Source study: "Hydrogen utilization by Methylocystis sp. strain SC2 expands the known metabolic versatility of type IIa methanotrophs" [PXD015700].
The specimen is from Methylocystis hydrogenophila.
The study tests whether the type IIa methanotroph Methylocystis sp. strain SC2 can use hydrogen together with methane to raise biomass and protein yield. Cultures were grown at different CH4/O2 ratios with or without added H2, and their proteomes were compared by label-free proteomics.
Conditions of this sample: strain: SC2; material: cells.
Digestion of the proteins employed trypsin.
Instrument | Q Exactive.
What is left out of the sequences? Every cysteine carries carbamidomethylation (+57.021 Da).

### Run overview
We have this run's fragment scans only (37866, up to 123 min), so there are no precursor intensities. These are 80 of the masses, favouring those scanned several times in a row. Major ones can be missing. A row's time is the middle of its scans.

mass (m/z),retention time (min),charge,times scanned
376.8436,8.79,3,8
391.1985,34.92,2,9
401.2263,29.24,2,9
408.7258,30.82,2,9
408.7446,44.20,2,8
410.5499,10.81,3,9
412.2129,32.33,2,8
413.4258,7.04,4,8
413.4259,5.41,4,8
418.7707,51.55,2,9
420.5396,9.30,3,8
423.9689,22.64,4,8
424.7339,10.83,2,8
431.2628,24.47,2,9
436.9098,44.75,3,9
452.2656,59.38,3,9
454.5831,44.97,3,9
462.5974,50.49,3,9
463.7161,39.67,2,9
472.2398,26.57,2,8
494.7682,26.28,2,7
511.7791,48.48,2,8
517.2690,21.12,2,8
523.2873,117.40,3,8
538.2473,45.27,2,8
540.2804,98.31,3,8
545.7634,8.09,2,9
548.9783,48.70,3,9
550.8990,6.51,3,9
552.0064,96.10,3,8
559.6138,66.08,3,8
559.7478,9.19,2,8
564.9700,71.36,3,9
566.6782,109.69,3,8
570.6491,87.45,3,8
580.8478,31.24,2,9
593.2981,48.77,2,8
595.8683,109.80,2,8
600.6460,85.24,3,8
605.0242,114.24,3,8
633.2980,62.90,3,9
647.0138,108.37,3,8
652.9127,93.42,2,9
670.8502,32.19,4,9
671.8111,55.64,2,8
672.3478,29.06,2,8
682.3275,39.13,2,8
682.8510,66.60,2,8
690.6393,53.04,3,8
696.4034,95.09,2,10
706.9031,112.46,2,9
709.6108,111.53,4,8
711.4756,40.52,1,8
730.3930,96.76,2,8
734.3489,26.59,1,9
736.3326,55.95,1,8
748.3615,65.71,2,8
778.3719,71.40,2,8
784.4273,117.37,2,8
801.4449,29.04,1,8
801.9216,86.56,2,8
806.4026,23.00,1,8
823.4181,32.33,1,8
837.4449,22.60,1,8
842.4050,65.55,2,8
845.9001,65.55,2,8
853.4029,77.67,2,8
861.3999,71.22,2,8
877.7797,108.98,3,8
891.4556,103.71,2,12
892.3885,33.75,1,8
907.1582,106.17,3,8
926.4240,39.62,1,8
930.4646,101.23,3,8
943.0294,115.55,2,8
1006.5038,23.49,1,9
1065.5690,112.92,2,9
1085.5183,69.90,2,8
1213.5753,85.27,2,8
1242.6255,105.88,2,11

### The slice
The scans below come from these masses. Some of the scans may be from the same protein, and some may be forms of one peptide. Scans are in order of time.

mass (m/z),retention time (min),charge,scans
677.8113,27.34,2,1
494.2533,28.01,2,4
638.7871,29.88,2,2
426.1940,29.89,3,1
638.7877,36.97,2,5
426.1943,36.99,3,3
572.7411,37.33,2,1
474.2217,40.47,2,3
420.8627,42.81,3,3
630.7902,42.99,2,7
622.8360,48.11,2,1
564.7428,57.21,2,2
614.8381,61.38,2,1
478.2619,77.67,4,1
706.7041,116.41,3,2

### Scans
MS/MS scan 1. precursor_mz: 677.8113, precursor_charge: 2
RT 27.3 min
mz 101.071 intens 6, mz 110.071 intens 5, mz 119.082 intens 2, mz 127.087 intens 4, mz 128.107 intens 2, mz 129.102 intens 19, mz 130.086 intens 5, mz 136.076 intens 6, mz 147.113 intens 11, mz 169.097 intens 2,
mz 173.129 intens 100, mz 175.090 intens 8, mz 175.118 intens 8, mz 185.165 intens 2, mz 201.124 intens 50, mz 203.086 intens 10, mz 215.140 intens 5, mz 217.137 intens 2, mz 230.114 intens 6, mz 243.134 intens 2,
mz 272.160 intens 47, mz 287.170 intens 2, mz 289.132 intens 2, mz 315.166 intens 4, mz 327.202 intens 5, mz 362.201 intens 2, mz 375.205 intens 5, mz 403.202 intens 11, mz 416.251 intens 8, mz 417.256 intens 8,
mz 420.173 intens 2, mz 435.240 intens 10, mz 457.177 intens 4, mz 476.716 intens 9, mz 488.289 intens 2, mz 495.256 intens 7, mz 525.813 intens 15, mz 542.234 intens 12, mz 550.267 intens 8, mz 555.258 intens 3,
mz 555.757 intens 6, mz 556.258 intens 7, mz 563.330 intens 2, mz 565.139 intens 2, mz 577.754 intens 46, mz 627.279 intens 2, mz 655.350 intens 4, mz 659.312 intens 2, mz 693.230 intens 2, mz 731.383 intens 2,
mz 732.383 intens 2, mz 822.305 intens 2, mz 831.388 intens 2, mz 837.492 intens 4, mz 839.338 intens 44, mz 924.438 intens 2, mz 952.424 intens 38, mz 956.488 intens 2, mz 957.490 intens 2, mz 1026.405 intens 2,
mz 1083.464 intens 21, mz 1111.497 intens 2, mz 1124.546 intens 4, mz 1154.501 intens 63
Call: TVAMICEDCKK, 99%
Assignments:
147.113,y1
435.240,y3
550.267,y4
839.338,y6
420.173,y6^2
952.424,y7
476.716,y7^2
1083.464,y8
542.234,y8^2
1154.501,y9
577.754,y9^2
201.124,b2
272.160,b3
403.202,b4
129.102,y1-H2O
130.086,y1-NH3
822.305,y6-NH3
173.129,a2
375.205,a4
175.090,internal AM-CO
203.086,internal AM
289.132,internal CK
565.139,internal CEDC

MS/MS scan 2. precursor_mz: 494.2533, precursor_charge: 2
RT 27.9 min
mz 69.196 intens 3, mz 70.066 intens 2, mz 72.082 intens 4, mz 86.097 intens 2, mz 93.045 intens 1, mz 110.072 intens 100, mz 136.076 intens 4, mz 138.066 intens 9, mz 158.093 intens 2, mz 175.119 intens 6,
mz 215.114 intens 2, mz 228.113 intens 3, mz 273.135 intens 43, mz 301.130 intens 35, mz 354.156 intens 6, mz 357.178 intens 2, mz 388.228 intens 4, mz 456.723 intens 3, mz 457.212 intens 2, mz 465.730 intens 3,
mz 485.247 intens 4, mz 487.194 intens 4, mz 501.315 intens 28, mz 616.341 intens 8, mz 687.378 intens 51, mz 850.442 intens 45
Call: HYADLGVGR, 99%
Assignments:
175.119,y1
388.228,y4
501.315,y5
616.341,y6
687.378,y7
850.442,y8
301.130,b2
487.194,b4
158.093,y1-NH3
215.114,y2-NH3
354.156,b3-H2O
273.135,a2
485.247,precursor-H2O^2
357.178,internal ADLG
72.082,Imm-V
86.097,Imm-L/I
110.072,Imm-H
136.076,Imm-Y

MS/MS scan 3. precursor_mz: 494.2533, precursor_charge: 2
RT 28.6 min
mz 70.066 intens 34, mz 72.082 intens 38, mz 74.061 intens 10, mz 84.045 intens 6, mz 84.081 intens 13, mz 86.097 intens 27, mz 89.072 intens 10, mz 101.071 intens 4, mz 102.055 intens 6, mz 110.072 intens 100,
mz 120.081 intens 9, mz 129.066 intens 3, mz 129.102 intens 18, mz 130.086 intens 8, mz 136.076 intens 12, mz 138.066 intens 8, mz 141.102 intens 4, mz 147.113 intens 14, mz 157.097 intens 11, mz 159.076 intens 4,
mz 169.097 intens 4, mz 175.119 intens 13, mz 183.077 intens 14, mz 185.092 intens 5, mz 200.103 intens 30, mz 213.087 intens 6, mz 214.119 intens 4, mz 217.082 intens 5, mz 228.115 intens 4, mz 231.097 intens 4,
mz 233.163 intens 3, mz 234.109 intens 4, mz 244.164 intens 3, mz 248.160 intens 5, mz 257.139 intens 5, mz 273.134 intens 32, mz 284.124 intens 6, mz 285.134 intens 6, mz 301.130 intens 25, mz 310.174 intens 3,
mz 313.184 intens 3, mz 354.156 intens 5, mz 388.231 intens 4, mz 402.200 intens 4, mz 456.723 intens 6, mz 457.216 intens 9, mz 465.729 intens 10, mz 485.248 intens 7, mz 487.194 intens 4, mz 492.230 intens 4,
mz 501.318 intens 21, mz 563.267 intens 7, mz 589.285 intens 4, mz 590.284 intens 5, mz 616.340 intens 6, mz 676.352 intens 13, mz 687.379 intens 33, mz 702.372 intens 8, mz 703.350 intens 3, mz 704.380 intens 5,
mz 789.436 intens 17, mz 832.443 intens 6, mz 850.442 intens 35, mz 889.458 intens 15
The same precursor as scan 2. Recurring here: that scan's b2, b4, y1, y4, y5, y6, y7 and y8.
Call: HYADLGVGR, 99%
Assignments:
175.119,y1
388.231,y4
501.318,y5
616.340,y6
687.379,y7
850.442,y8
301.130,b2
487.194,b4
354.156,b3-H2O
273.134,a2
485.248,precursor-H2O^2
129.102,internal GV-CO
157.097,internal GV
214.119,internal GVG
72.082,Imm-V
86.097,Imm-L/I
110.072,Imm-H
136.076,Imm-Y

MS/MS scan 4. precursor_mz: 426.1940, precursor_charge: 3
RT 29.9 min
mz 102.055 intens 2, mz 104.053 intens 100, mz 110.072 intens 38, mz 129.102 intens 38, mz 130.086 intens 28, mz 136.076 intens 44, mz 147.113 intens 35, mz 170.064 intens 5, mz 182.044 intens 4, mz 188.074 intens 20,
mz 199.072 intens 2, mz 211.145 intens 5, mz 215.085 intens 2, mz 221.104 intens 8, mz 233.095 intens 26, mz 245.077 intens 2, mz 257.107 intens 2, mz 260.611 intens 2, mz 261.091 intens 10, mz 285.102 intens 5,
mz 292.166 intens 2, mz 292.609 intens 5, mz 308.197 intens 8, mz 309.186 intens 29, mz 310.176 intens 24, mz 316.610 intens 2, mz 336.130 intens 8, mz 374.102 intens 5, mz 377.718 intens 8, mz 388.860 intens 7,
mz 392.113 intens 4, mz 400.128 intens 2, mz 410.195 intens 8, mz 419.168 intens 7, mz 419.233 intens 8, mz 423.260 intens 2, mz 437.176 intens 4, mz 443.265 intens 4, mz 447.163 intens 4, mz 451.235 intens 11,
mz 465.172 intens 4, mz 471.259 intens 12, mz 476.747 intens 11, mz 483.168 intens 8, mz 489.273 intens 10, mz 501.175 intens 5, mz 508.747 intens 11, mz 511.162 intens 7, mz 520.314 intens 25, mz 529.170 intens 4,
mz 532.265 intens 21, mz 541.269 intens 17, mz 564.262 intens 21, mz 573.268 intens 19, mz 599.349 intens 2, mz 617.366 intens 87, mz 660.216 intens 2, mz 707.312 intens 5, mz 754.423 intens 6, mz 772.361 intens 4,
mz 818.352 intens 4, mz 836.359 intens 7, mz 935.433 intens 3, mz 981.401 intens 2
Call: MEDM(ox)HPPLYK, 99%
Assignments:
147.113,y1
310.176,y2
423.260,y3
520.314,y4
617.366,y5
309.186,y5^2
754.423,y6
377.718,y6^2
451.235,y7^2
508.747,y8^2
573.268,y9^2
261.091,b2
660.216,b5
129.102,y1-H2O
130.086,y1-NH3
292.166,y2-H2O
419.233,y7-CH4SO^2
476.747,y8-CH4SO^2
541.269,y9-CH4SO^2
564.262,y9-H2O^2
233.095,a2
211.145,internal PL
245.077,internal ED
257.107,internal M(ox)H-CO
285.102,internal M(ox)H
308.197,internal PPL
374.102,internal EDM(ox)-H2O
392.113,internal EDM(ox)
400.128,internal DM(ox)H
471.259,internal PPLY
529.170,internal EDM(ox)H
102.055,Imm-E
104.053,Imm-M
110.072,Imm-H
136.076,Imm-Y

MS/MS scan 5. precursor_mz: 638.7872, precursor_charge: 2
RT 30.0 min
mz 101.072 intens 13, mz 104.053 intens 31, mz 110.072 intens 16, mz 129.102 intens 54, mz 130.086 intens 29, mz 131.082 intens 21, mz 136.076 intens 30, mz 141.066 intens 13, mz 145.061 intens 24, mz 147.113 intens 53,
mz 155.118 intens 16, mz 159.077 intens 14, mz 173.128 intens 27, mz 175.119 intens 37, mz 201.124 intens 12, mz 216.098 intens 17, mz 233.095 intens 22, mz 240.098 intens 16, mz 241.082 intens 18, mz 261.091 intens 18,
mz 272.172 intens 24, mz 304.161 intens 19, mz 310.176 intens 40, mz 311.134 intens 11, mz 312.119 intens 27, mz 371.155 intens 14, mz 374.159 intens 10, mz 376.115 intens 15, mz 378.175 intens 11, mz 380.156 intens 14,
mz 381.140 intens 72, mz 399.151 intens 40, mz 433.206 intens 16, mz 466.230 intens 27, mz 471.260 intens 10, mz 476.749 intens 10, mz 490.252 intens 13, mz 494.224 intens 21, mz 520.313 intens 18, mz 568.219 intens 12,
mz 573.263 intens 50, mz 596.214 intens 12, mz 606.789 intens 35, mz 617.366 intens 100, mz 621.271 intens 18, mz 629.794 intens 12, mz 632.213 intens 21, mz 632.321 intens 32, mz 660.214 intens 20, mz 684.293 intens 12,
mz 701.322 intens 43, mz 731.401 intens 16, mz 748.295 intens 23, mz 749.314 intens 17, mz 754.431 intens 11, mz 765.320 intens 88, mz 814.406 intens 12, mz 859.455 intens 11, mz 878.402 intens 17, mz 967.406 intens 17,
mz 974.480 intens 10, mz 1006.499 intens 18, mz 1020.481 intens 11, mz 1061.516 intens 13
The same neutral mass as scan 4, in a different charge state and at about the same time. Shared peaks include scan 4's b2, b5, y1, y2, y4, y5, y6 and y9^2.
Call: MEDM(ox)HPPLYK, 99%
Assignments:
147.113,y1
310.176,y2
520.313,y4
617.366,y5
754.431,y6
573.263,y9^2
261.091,b2
376.115,b3
660.214,b5
967.406,b8
129.102,y1-H2O
130.086,y1-NH3
596.214,b5-CH4SO
233.095,a2
632.213,a5
606.789,precursor-CH4SO^2
471.260,internal PPLY
104.053,Imm-M
110.072,Imm-H
136.076,Imm-Y

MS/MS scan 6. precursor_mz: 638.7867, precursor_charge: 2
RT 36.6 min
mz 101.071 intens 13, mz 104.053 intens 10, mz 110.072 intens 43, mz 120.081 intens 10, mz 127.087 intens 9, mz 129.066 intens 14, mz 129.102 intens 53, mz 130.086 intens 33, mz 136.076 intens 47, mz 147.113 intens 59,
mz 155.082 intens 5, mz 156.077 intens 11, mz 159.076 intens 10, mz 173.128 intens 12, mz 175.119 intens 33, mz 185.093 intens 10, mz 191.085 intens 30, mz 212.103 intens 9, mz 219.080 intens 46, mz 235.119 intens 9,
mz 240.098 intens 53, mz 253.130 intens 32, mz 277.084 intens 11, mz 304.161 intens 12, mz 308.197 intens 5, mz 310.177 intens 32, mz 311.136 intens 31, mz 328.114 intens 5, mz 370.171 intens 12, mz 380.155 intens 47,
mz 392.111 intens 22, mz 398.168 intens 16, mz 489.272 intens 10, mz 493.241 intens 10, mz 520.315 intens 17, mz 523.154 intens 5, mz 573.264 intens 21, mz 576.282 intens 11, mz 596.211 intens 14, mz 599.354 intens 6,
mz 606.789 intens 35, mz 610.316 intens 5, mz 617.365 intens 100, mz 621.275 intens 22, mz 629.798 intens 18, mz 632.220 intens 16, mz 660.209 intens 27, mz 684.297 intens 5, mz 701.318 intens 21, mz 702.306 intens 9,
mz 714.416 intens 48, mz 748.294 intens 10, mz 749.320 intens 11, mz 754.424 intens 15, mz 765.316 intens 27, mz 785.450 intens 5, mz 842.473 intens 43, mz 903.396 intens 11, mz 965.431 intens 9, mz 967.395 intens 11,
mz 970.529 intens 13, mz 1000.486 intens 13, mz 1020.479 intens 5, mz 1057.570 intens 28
Same precursor as scan 5, but 7 min later. A modification may sit on another residue here, which would move the fragments between the two sites. Recurring here: scan 5's b5, b8, y1, y2, y4, y5 and y6.
Call: M(ox)EDMHPPLYK, 99%
Assignments:
147.113,y1
310.177,y2
520.315,y4
617.365,y5
754.424,y6
1000.486,y8
277.084,b2
392.111,b3
523.154,b4
660.209,b5
967.395,b8
129.102,y1-H2O
130.086,y1-NH3
328.114,b3-CH4SO
596.211,b5-CH4SO
632.220,a5
606.789,precursor-CH4SO^2
308.197,internal PPL
104.053,Imm-M
110.072,Imm-H
136.076,Imm-Y

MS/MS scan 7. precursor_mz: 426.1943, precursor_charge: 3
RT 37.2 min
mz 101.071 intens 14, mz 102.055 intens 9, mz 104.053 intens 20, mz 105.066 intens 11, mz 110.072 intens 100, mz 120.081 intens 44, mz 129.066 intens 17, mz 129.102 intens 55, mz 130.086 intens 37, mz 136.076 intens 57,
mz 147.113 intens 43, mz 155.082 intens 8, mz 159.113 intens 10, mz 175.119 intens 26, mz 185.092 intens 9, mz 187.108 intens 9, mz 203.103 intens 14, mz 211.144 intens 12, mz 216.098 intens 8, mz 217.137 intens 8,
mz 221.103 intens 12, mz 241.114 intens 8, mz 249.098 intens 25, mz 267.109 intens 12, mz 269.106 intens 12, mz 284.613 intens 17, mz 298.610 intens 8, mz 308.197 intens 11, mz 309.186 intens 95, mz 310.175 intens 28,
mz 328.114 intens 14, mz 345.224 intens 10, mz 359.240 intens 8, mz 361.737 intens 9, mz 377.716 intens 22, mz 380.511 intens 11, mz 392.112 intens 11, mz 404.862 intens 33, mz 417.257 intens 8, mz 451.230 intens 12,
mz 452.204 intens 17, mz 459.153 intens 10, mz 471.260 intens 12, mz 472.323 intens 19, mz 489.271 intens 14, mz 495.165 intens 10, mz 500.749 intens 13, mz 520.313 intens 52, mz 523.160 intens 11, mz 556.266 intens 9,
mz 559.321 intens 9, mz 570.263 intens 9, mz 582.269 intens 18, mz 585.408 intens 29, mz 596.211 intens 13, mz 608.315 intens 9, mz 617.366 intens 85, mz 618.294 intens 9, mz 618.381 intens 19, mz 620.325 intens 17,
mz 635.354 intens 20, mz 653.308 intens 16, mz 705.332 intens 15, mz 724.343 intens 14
Same precursor as scan 4, but 7 min later. A modification may sit on another residue here, which would move the fragments between the two sites. Recurring here: that scan's y1, y2, y4, y5, y5^2 and y6^2.
Call: M(ox)EDMHPPLYK, 98%
Assignments:
147.113,y1
310.175,y2
520.313,y4
617.366,y5
309.186,y5^2
377.716,y6^2
500.749,y8^2
392.112,b3
129.102,y1-H2O
130.086,y1-NH3
556.266,y9-H2O^2
328.114,b3-CH4SO
459.153,b4-CH4SO
596.211,b5-CH4SO
404.862,precursor-CH4SO^3
211.144,internal PL
241.114,internal MH-CO
269.106,internal MH
308.197,internal PPL
471.260,internal PPLY
102.055,Imm-E
104.053,Imm-M
110.072,Imm-H
136.076,Imm-Y

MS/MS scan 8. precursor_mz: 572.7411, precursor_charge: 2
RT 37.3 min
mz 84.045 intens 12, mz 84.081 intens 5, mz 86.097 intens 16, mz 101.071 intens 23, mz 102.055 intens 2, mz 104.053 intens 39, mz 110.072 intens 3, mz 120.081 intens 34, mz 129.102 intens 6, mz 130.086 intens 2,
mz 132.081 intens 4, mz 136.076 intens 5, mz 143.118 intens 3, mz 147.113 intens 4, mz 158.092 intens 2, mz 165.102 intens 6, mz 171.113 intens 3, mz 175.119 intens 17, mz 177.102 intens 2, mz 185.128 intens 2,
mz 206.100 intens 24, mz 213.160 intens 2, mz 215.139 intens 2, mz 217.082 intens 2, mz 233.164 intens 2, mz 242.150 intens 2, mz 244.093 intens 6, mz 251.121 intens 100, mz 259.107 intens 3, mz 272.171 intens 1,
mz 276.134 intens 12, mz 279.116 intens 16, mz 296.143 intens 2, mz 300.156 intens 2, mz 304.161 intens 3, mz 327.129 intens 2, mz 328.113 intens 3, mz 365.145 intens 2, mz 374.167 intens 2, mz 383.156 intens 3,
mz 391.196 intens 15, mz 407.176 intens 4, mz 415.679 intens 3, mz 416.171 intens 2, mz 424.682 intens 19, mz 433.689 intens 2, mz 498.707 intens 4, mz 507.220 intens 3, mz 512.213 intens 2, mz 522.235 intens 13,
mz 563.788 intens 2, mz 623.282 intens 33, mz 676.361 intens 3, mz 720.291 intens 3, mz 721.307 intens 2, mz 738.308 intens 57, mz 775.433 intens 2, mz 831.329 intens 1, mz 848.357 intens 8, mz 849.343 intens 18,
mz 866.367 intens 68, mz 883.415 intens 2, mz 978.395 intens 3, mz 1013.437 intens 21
Call: MFQDTMSER, 99%
Assignments:
175.119,y1
304.161,y2
391.196,y3
522.235,y4
623.282,y5
738.308,y6
866.367,y7
433.689,y7^2
1013.437,y8
507.220,y8^2
279.116,b2
407.176,b3
158.092,y1-NH3
374.167,y3-NH3
848.357,y7-H2O
849.343,y7-NH3
424.682,y7-H2O^2
498.707,y8-NH3^2
251.121,a2
217.082,internal DT
244.093,internal QD
276.134,internal FQ
84.045,Imm-E-H2O
101.071,Imm-Q
102.055,Imm-E
104.053,Imm-M
120.081,Imm-F

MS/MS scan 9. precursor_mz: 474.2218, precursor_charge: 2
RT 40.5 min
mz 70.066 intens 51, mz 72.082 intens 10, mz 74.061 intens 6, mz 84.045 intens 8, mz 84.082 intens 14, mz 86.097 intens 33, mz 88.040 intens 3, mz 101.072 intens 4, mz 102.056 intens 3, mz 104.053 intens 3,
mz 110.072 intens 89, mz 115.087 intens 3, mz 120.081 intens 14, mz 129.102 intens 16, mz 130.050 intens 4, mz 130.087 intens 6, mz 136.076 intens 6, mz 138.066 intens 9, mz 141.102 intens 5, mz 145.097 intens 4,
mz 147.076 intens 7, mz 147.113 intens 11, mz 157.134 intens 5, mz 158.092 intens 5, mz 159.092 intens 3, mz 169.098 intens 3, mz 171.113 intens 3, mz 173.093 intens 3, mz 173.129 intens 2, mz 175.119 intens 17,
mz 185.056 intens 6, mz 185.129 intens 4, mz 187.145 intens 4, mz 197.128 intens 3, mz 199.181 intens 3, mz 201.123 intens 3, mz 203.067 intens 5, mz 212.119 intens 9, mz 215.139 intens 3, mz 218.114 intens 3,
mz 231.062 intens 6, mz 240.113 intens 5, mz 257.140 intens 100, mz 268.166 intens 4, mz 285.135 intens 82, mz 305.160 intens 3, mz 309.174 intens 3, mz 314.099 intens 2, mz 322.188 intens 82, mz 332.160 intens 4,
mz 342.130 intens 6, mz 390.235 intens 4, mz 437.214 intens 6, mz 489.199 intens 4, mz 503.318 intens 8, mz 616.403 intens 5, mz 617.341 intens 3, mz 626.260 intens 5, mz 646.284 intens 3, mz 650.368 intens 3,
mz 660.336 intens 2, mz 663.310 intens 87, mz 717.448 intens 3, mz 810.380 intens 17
Call: HFPEDFR, 95%
Assignments:
175.119,y1
322.188,y2
437.214,y3
663.310,y5
332.160,y5^2
810.380,y6
285.135,b2
626.260,b5
158.092,y1-NH3
305.160,y2-NH3
646.284,y5-NH3
257.140,a2
342.130,internal PED
489.199,internal FPED
70.066,Imm-P
84.045,Imm-E-H2O
88.040,Imm-D
102.056,Imm-E
110.072,Imm-H
120.081,Imm-F

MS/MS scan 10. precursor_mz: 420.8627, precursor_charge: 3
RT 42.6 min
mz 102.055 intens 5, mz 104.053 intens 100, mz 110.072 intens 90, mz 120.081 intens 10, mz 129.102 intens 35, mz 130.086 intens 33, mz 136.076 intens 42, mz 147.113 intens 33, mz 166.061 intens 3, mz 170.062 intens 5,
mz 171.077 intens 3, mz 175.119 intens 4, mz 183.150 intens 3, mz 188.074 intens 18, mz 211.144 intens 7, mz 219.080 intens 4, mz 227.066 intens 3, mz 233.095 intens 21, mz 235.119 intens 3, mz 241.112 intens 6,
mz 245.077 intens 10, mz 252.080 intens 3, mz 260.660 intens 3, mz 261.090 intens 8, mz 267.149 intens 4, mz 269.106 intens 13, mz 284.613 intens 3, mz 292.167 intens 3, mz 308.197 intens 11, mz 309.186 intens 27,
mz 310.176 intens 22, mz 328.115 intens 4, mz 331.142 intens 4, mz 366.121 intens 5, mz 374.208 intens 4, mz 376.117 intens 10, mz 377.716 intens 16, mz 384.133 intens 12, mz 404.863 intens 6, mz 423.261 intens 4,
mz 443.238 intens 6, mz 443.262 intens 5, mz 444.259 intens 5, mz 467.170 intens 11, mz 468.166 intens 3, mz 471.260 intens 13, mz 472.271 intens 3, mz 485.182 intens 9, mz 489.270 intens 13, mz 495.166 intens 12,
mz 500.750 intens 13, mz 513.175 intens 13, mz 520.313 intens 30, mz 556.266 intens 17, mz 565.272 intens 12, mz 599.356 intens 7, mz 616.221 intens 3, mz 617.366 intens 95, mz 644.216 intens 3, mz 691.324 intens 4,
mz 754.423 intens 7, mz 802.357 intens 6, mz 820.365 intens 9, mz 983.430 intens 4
Against scan 6, this peptide measures about 15.99 Da lighter. Shared peaks include scan 6's y1, y2, y4, y5 and y6. Shifted by that mass: scan 6's b2 to 261.090, b3 to 376.117, b5 to 644.216.
Call: MEDMHPPLYK, 99%
Assignments:
147.113,y1
310.176,y2
423.261,y3
520.313,y4
260.660,y4^2
617.366,y5
309.186,y5^2
754.423,y6
377.716,y6^2
443.238,y7^2
500.750,y8^2
565.272,y9^2
261.090,b2
376.117,b3
644.216,b5
129.102,y1-H2O
130.086,y1-NH3
292.167,y2-H2O
556.266,y9-H2O^2
233.095,a2
616.221,a5
183.150,internal PL-CO
211.144,internal PL
227.066,internal ED-H2O
235.119,internal HP
241.112,internal MH-CO
245.077,internal ED
269.106,internal MH
308.197,internal PPL
374.208,internal PLY
384.133,internal DMH
471.260,internal PPLY
513.175,internal EDMH
102.055,Imm-E
104.053,Imm-M
110.072,Imm-H
136.076,Imm-Y

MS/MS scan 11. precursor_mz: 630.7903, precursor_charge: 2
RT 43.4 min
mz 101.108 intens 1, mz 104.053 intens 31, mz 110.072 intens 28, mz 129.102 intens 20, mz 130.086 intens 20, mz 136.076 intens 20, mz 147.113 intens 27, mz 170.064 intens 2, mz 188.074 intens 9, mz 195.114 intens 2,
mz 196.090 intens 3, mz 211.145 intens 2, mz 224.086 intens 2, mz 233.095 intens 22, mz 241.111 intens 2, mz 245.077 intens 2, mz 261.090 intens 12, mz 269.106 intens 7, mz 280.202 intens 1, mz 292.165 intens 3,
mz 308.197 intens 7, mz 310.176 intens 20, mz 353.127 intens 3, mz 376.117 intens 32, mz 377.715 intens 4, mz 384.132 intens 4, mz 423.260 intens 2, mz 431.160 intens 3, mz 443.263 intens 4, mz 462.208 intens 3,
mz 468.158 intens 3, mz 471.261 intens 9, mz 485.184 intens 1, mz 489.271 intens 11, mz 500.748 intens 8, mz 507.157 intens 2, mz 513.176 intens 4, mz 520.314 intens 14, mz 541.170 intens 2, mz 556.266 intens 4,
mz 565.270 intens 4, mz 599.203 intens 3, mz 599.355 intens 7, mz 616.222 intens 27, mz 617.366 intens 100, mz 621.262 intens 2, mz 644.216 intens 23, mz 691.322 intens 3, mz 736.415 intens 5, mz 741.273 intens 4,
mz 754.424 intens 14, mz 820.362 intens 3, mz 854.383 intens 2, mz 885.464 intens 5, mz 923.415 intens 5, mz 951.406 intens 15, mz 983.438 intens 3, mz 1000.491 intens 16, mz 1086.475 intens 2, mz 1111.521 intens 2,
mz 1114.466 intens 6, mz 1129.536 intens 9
Same neutral mass as scan 10, at another charge. Shared peaks include that scan's y2, y3, y4, y5, y6, y6^2, y8^2 and y9^2.
Call: MEDMHPPLYK, 99%
Assignments:
147.113,y1
310.176,y2
423.260,y3
520.314,y4
617.366,y5
754.424,y6
377.715,y6^2
885.464,y7
1000.491,y8
500.748,y8^2
1129.536,y9
565.270,y9^2
261.090,b2
376.117,b3
507.157,b4
644.216,b5
741.273,b6
951.406,b8
1114.466,b9
129.102,y1-H2O
130.086,y1-NH3
292.165,y2-H2O
1111.521,y9-H2O
556.266,y9-H2O^2
233.095,a2
616.222,a5
923.415,a8
1086.475,a9
195.114,internal PP
211.145,internal PL
241.111,internal MH-CO
245.077,internal ED
269.106,internal MH
308.197,internal PPL
384.132,internal DMH
471.261,internal PPLY
513.176,internal EDMH
101.108,Imm-K
104.053,Imm-M
110.072,Imm-H
136.076,Imm-Y

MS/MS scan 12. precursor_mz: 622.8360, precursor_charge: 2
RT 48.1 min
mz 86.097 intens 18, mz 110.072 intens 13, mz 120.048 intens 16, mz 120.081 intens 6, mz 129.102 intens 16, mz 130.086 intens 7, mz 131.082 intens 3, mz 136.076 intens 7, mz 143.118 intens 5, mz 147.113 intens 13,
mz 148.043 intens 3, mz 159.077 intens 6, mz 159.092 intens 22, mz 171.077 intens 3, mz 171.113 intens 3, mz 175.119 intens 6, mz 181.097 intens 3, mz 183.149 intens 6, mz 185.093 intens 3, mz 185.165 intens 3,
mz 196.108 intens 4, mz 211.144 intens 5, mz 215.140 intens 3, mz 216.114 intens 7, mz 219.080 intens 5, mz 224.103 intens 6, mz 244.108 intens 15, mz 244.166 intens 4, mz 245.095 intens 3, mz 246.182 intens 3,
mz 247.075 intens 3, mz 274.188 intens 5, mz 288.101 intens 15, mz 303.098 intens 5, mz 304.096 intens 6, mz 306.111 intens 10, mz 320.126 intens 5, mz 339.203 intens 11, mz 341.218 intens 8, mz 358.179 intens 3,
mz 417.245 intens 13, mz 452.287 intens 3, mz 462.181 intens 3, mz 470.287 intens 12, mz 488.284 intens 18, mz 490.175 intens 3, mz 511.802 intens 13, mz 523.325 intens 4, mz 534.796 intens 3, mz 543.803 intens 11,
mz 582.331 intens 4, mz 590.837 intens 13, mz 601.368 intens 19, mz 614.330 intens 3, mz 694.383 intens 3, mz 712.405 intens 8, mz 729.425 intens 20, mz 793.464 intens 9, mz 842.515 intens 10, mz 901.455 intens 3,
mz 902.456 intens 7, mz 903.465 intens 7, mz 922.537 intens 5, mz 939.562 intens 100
Call: GTM(ox)PLQIAGNVK, 99%
Assignments:
147.113,y1
246.182,y2
417.245,y4
488.284,y5
601.368,y6
729.425,y7
842.515,y8
939.562,y9
470.287,y9^2
543.803,y10^2
159.077,b2
306.111,b3
129.102,y1-H2O
130.086,y1-NH3
712.405,y7-NH3
922.537,y9-NH3
511.802,y10-CH4SO^2
288.101,b3-H2O
131.082,a2
590.837,precursor-CH4SO^2
614.330,precursor-NH3^2
183.149,internal PL-CO
211.144,internal PL
245.095,internal M(ox)P
339.203,internal PLQ
358.179,internal M(ox)PL
452.287,internal PLQI
523.325,internal PLQIA
86.097,Imm-L/I

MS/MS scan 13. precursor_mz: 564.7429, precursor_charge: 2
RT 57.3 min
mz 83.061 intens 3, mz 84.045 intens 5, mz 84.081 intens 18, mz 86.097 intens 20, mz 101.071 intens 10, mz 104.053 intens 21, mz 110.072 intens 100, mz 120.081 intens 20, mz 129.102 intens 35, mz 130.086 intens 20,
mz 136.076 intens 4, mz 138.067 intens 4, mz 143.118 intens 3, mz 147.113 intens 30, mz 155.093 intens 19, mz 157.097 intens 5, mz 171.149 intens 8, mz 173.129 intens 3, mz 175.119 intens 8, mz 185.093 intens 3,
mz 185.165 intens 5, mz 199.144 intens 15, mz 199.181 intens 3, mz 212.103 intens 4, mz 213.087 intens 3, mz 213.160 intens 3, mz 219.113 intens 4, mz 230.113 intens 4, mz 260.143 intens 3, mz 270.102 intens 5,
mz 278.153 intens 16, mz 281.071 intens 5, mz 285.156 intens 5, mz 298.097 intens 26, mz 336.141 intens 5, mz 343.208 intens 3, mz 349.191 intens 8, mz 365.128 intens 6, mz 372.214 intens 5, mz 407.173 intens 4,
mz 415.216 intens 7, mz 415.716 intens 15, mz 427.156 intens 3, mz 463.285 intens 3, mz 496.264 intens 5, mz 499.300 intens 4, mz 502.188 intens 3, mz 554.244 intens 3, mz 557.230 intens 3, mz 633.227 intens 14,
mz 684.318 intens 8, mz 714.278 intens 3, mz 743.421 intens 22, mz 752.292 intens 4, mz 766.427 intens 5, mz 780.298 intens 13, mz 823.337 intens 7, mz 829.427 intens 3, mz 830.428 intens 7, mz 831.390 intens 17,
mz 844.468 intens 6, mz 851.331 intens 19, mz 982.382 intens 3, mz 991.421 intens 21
Call: HCFGMFAMK, 99%
Assignments:
147.113,y1
278.153,y2
349.191,y3
496.264,y4
684.318,y6
831.390,y7
991.421,y8
298.097,b2
502.188,b4
633.227,b5
780.298,b6
851.331,b7
982.382,b8
129.102,y1-H2O
130.086,y1-NH3
260.143,y2-H2O
427.156,b3-H2O
270.102,a2
823.337,a7
219.113,internal FA
365.128,internal CFG
407.173,internal GMFA
84.081,Imm-K-NH3
104.053,Imm-M
110.072,Imm-H
120.081,Imm-F

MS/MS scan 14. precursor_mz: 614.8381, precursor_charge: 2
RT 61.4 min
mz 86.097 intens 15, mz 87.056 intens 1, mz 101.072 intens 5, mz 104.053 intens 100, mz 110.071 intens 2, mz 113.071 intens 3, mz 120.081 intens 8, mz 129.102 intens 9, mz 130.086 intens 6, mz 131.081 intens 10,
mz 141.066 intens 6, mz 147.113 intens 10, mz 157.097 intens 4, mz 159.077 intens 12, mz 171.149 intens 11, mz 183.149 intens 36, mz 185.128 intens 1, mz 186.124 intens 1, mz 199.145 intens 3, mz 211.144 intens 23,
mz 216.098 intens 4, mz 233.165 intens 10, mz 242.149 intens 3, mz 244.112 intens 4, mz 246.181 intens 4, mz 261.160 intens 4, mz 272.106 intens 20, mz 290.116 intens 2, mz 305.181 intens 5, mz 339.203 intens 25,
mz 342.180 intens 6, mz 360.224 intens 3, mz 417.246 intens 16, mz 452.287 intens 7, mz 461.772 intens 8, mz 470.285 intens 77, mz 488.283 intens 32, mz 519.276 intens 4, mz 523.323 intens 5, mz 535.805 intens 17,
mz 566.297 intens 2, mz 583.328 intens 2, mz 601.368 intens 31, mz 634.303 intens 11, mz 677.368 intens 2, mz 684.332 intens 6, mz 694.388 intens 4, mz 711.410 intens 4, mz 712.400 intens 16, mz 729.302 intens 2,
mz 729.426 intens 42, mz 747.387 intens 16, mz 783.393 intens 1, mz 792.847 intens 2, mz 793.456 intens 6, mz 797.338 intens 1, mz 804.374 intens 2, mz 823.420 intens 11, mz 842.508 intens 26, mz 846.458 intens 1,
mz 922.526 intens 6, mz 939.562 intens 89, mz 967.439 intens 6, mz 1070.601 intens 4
Compared with scan 12, the neutral mass is about 16.00 Da lighter. The peaks in common include that scan's y2, y4, y5, y6, y7, y8, y9 and y9^2. Shifted by that mass, divided by the ion's charge: that scan's b3 to 290.116, y10^2 to 535.805.
Call: GTMPLQIAGNVK, 99%
Assignments:
147.113,y1
246.181,y2
360.224,y3
417.246,y4
488.283,y5
601.368,y6
729.426,y7
842.508,y8
939.562,y9
470.285,y9^2
1070.601,y10
535.805,y10^2
159.077,b2
290.116,b3
129.102,y1-H2O
130.086,y1-NH3
712.400,y7-NH3
461.772,y9-NH3^2
141.066,b2-H2O
272.106,b3-H2O
131.081,a2
183.149,internal PL-CO
185.128,internal IA
211.144,internal PL
242.149,internal LQ
339.203,internal PLQ
342.180,internal AGNV
452.287,internal PLQI
523.323,internal PLQIA
86.097,Imm-L/I
87.056,Imm-N
101.072,Imm-Q
104.053,Imm-M

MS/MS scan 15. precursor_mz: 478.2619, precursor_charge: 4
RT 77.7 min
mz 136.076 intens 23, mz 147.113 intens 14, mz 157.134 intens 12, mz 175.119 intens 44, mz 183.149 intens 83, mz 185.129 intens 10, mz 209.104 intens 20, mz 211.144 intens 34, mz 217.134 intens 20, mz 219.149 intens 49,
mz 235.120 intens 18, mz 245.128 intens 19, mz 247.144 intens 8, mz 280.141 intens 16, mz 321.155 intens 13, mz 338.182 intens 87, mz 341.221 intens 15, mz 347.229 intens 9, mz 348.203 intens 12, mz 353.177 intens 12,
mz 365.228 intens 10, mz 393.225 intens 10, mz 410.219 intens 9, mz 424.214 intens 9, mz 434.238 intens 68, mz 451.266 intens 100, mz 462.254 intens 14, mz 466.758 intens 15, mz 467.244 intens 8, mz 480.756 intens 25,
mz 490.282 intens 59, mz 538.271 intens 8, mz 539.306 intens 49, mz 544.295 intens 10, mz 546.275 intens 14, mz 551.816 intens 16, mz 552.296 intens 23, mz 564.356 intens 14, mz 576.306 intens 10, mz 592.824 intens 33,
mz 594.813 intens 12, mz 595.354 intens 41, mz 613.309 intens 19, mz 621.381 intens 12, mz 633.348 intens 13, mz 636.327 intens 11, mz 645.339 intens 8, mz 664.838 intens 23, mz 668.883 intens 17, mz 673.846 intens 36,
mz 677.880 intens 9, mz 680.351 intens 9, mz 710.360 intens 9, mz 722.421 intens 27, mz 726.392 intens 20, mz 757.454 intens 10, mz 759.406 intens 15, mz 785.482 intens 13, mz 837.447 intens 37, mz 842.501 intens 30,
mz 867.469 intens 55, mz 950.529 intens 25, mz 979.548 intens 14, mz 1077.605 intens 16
Call: LAAHYGLPHLDTGLLYR, 99%
Assignments:
175.119,y1
338.182,y2
451.266,y3
564.356,y4
722.421,y6
837.447,y7
950.529,y8
544.295,y9^2
592.824,y10^2
677.880,y12^2
759.406,y13^2
552.296,y14^3
185.129,b2
393.225,b4
613.309,b6
726.392,b7
480.756,b9^2
594.813,b11^2
645.339,b12^2
673.846,b13^2
321.155,y2-NH3
434.238,y3-NH3
410.219,y7-H2O^2
466.758,y8-H2O^2
538.271,b5-H2O
636.327,b12-H2O^2
664.838,b13-H2O^2
157.134,a2
365.228,a4
183.149,internal LP-CO
209.104,internal AH
211.144,internal LP
235.120,internal PH
280.141,internal AAH
348.203,internal LPH
136.076,Imm-Y

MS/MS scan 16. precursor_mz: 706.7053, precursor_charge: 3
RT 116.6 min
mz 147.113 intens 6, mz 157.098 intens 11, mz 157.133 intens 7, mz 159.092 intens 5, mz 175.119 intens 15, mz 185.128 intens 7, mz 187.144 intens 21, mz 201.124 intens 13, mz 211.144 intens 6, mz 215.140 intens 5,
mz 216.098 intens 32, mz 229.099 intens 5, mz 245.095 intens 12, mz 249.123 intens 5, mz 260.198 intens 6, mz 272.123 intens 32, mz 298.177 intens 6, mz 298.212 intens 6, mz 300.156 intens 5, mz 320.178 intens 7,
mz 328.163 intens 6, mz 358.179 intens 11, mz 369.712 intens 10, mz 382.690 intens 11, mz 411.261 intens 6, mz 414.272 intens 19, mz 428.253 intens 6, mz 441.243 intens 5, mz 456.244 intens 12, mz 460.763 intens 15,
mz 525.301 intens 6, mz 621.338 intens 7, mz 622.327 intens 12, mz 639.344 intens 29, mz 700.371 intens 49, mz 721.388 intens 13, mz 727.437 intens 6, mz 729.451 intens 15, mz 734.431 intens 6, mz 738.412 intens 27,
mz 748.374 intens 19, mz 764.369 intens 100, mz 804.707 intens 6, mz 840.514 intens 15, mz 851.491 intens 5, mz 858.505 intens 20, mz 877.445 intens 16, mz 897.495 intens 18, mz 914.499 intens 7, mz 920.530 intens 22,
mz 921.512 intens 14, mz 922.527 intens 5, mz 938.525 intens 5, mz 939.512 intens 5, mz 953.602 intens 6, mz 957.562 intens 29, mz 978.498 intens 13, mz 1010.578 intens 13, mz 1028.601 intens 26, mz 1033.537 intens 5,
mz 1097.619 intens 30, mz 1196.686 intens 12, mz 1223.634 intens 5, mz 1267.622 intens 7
Call: PTVINNVLSMATIPMIM(ox)EK, 65%; alternatively PTVINNVLSMATIPM(ox)IMEK, 30%; alternatively PTVINNVLSMATIP(ox)MIMEK, 5%
The site of the modification is ambiguous.
Assignments for the leading candidate:
147.113,y1
764.369,y6
382.690,y6^2
877.445,y7
978.498,y8
1267.622,y11
298.177,b3
411.261,b4
525.301,b5
639.344,b6
738.412,b7
851.491,b8
938.525,b9
700.371,y6-CH4SO
914.499,y8-CH4SO
621.338,b6-H2O
622.327,b6-NH3
721.388,b7-NH3
920.530,b9-H2O
921.512,b9-NH3
1223.634,b12-H2O
328.163,internal NNV
428.253,internal TVIN
441.243,internal VINN

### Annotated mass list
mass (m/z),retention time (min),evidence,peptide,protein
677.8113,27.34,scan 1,TVAMICEDCKK,Four-helix bundle copper-binding protein (A0ABX6EQ71)
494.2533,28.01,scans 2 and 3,HYADLGVGR,NADH-quinone oxidoreductase subunit NuoF (A0ABX6EHB3)
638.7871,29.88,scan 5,MEDM(ox)HPPLYK,Four-helix bundle copper-binding protein (A0ABX6EQ71)
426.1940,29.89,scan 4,MEDM(ox)HPPLYK,Four-helix bundle copper-binding protein (A0ABX6EQ71)
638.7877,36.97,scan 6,M(ox)EDMHPPLYK,Four-helix bundle copper-binding protein (A0ABX6EQ71)
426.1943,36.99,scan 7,M(ox)EDMHPPLYK,Four-helix bundle copper-binding protein (A0ABX6EQ71)
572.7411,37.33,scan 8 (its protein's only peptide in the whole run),MFQDTMSER,HupE/UreJ family protein (A0ABX6EHJ5) (rests on one peptide)
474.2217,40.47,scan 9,HFPEDFR,NADH-quinone oxidoreductase subunit NuoF (A0ABX6EHB3)
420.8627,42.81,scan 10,MEDMHPPLYK,Four-helix bundle copper-binding protein (A0ABX6EQ71)
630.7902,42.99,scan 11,MEDMHPPLYK,Four-helix bundle copper-binding protein (A0ABX6EQ71)
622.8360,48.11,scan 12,GTM(ox)PLQIAGNVK,NADH-quinone oxidoreductase subunit NuoF (A0ABX6EHB3)
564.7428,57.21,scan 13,HCFGMFAMK,a variant or close relative of Four-helix bundle copper-binding protein (A0ABX6EQ71)
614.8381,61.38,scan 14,GTMPLQIAGNVK,NADH-quinone oxidoreductase subunit NuoF (A0ABX6EHB3)
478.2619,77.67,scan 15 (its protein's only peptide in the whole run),LAAHYGLPHLDTGLLYR,cmk (rests on one peptide)
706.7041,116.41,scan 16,PTVINNVLSMATIPMIM(ox)EK (site uncertain),NADH-quinone oxidoreductase subunit NuoF (A0ABX6EHB3)

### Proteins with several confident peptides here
- Scans 1, 4, 5, 6, 7, 10, 11 and 13: 3 peptides of Four-helix bundle copper-binding protein (F7D13_15915, A0ABX6EQ71, Methylocystis rosea) or of its close relatives.
- Scans 2, 3, 9, 12, 14 and 16: 4 peptides of NADH-quinone oxidoreductase subunit NuoF (F7D13_05520, A0ABX6EHB3, Methylocystis rosea). These scans cover residues 302-320, 324-332, 335-346 and 502-508 of its 516 residues.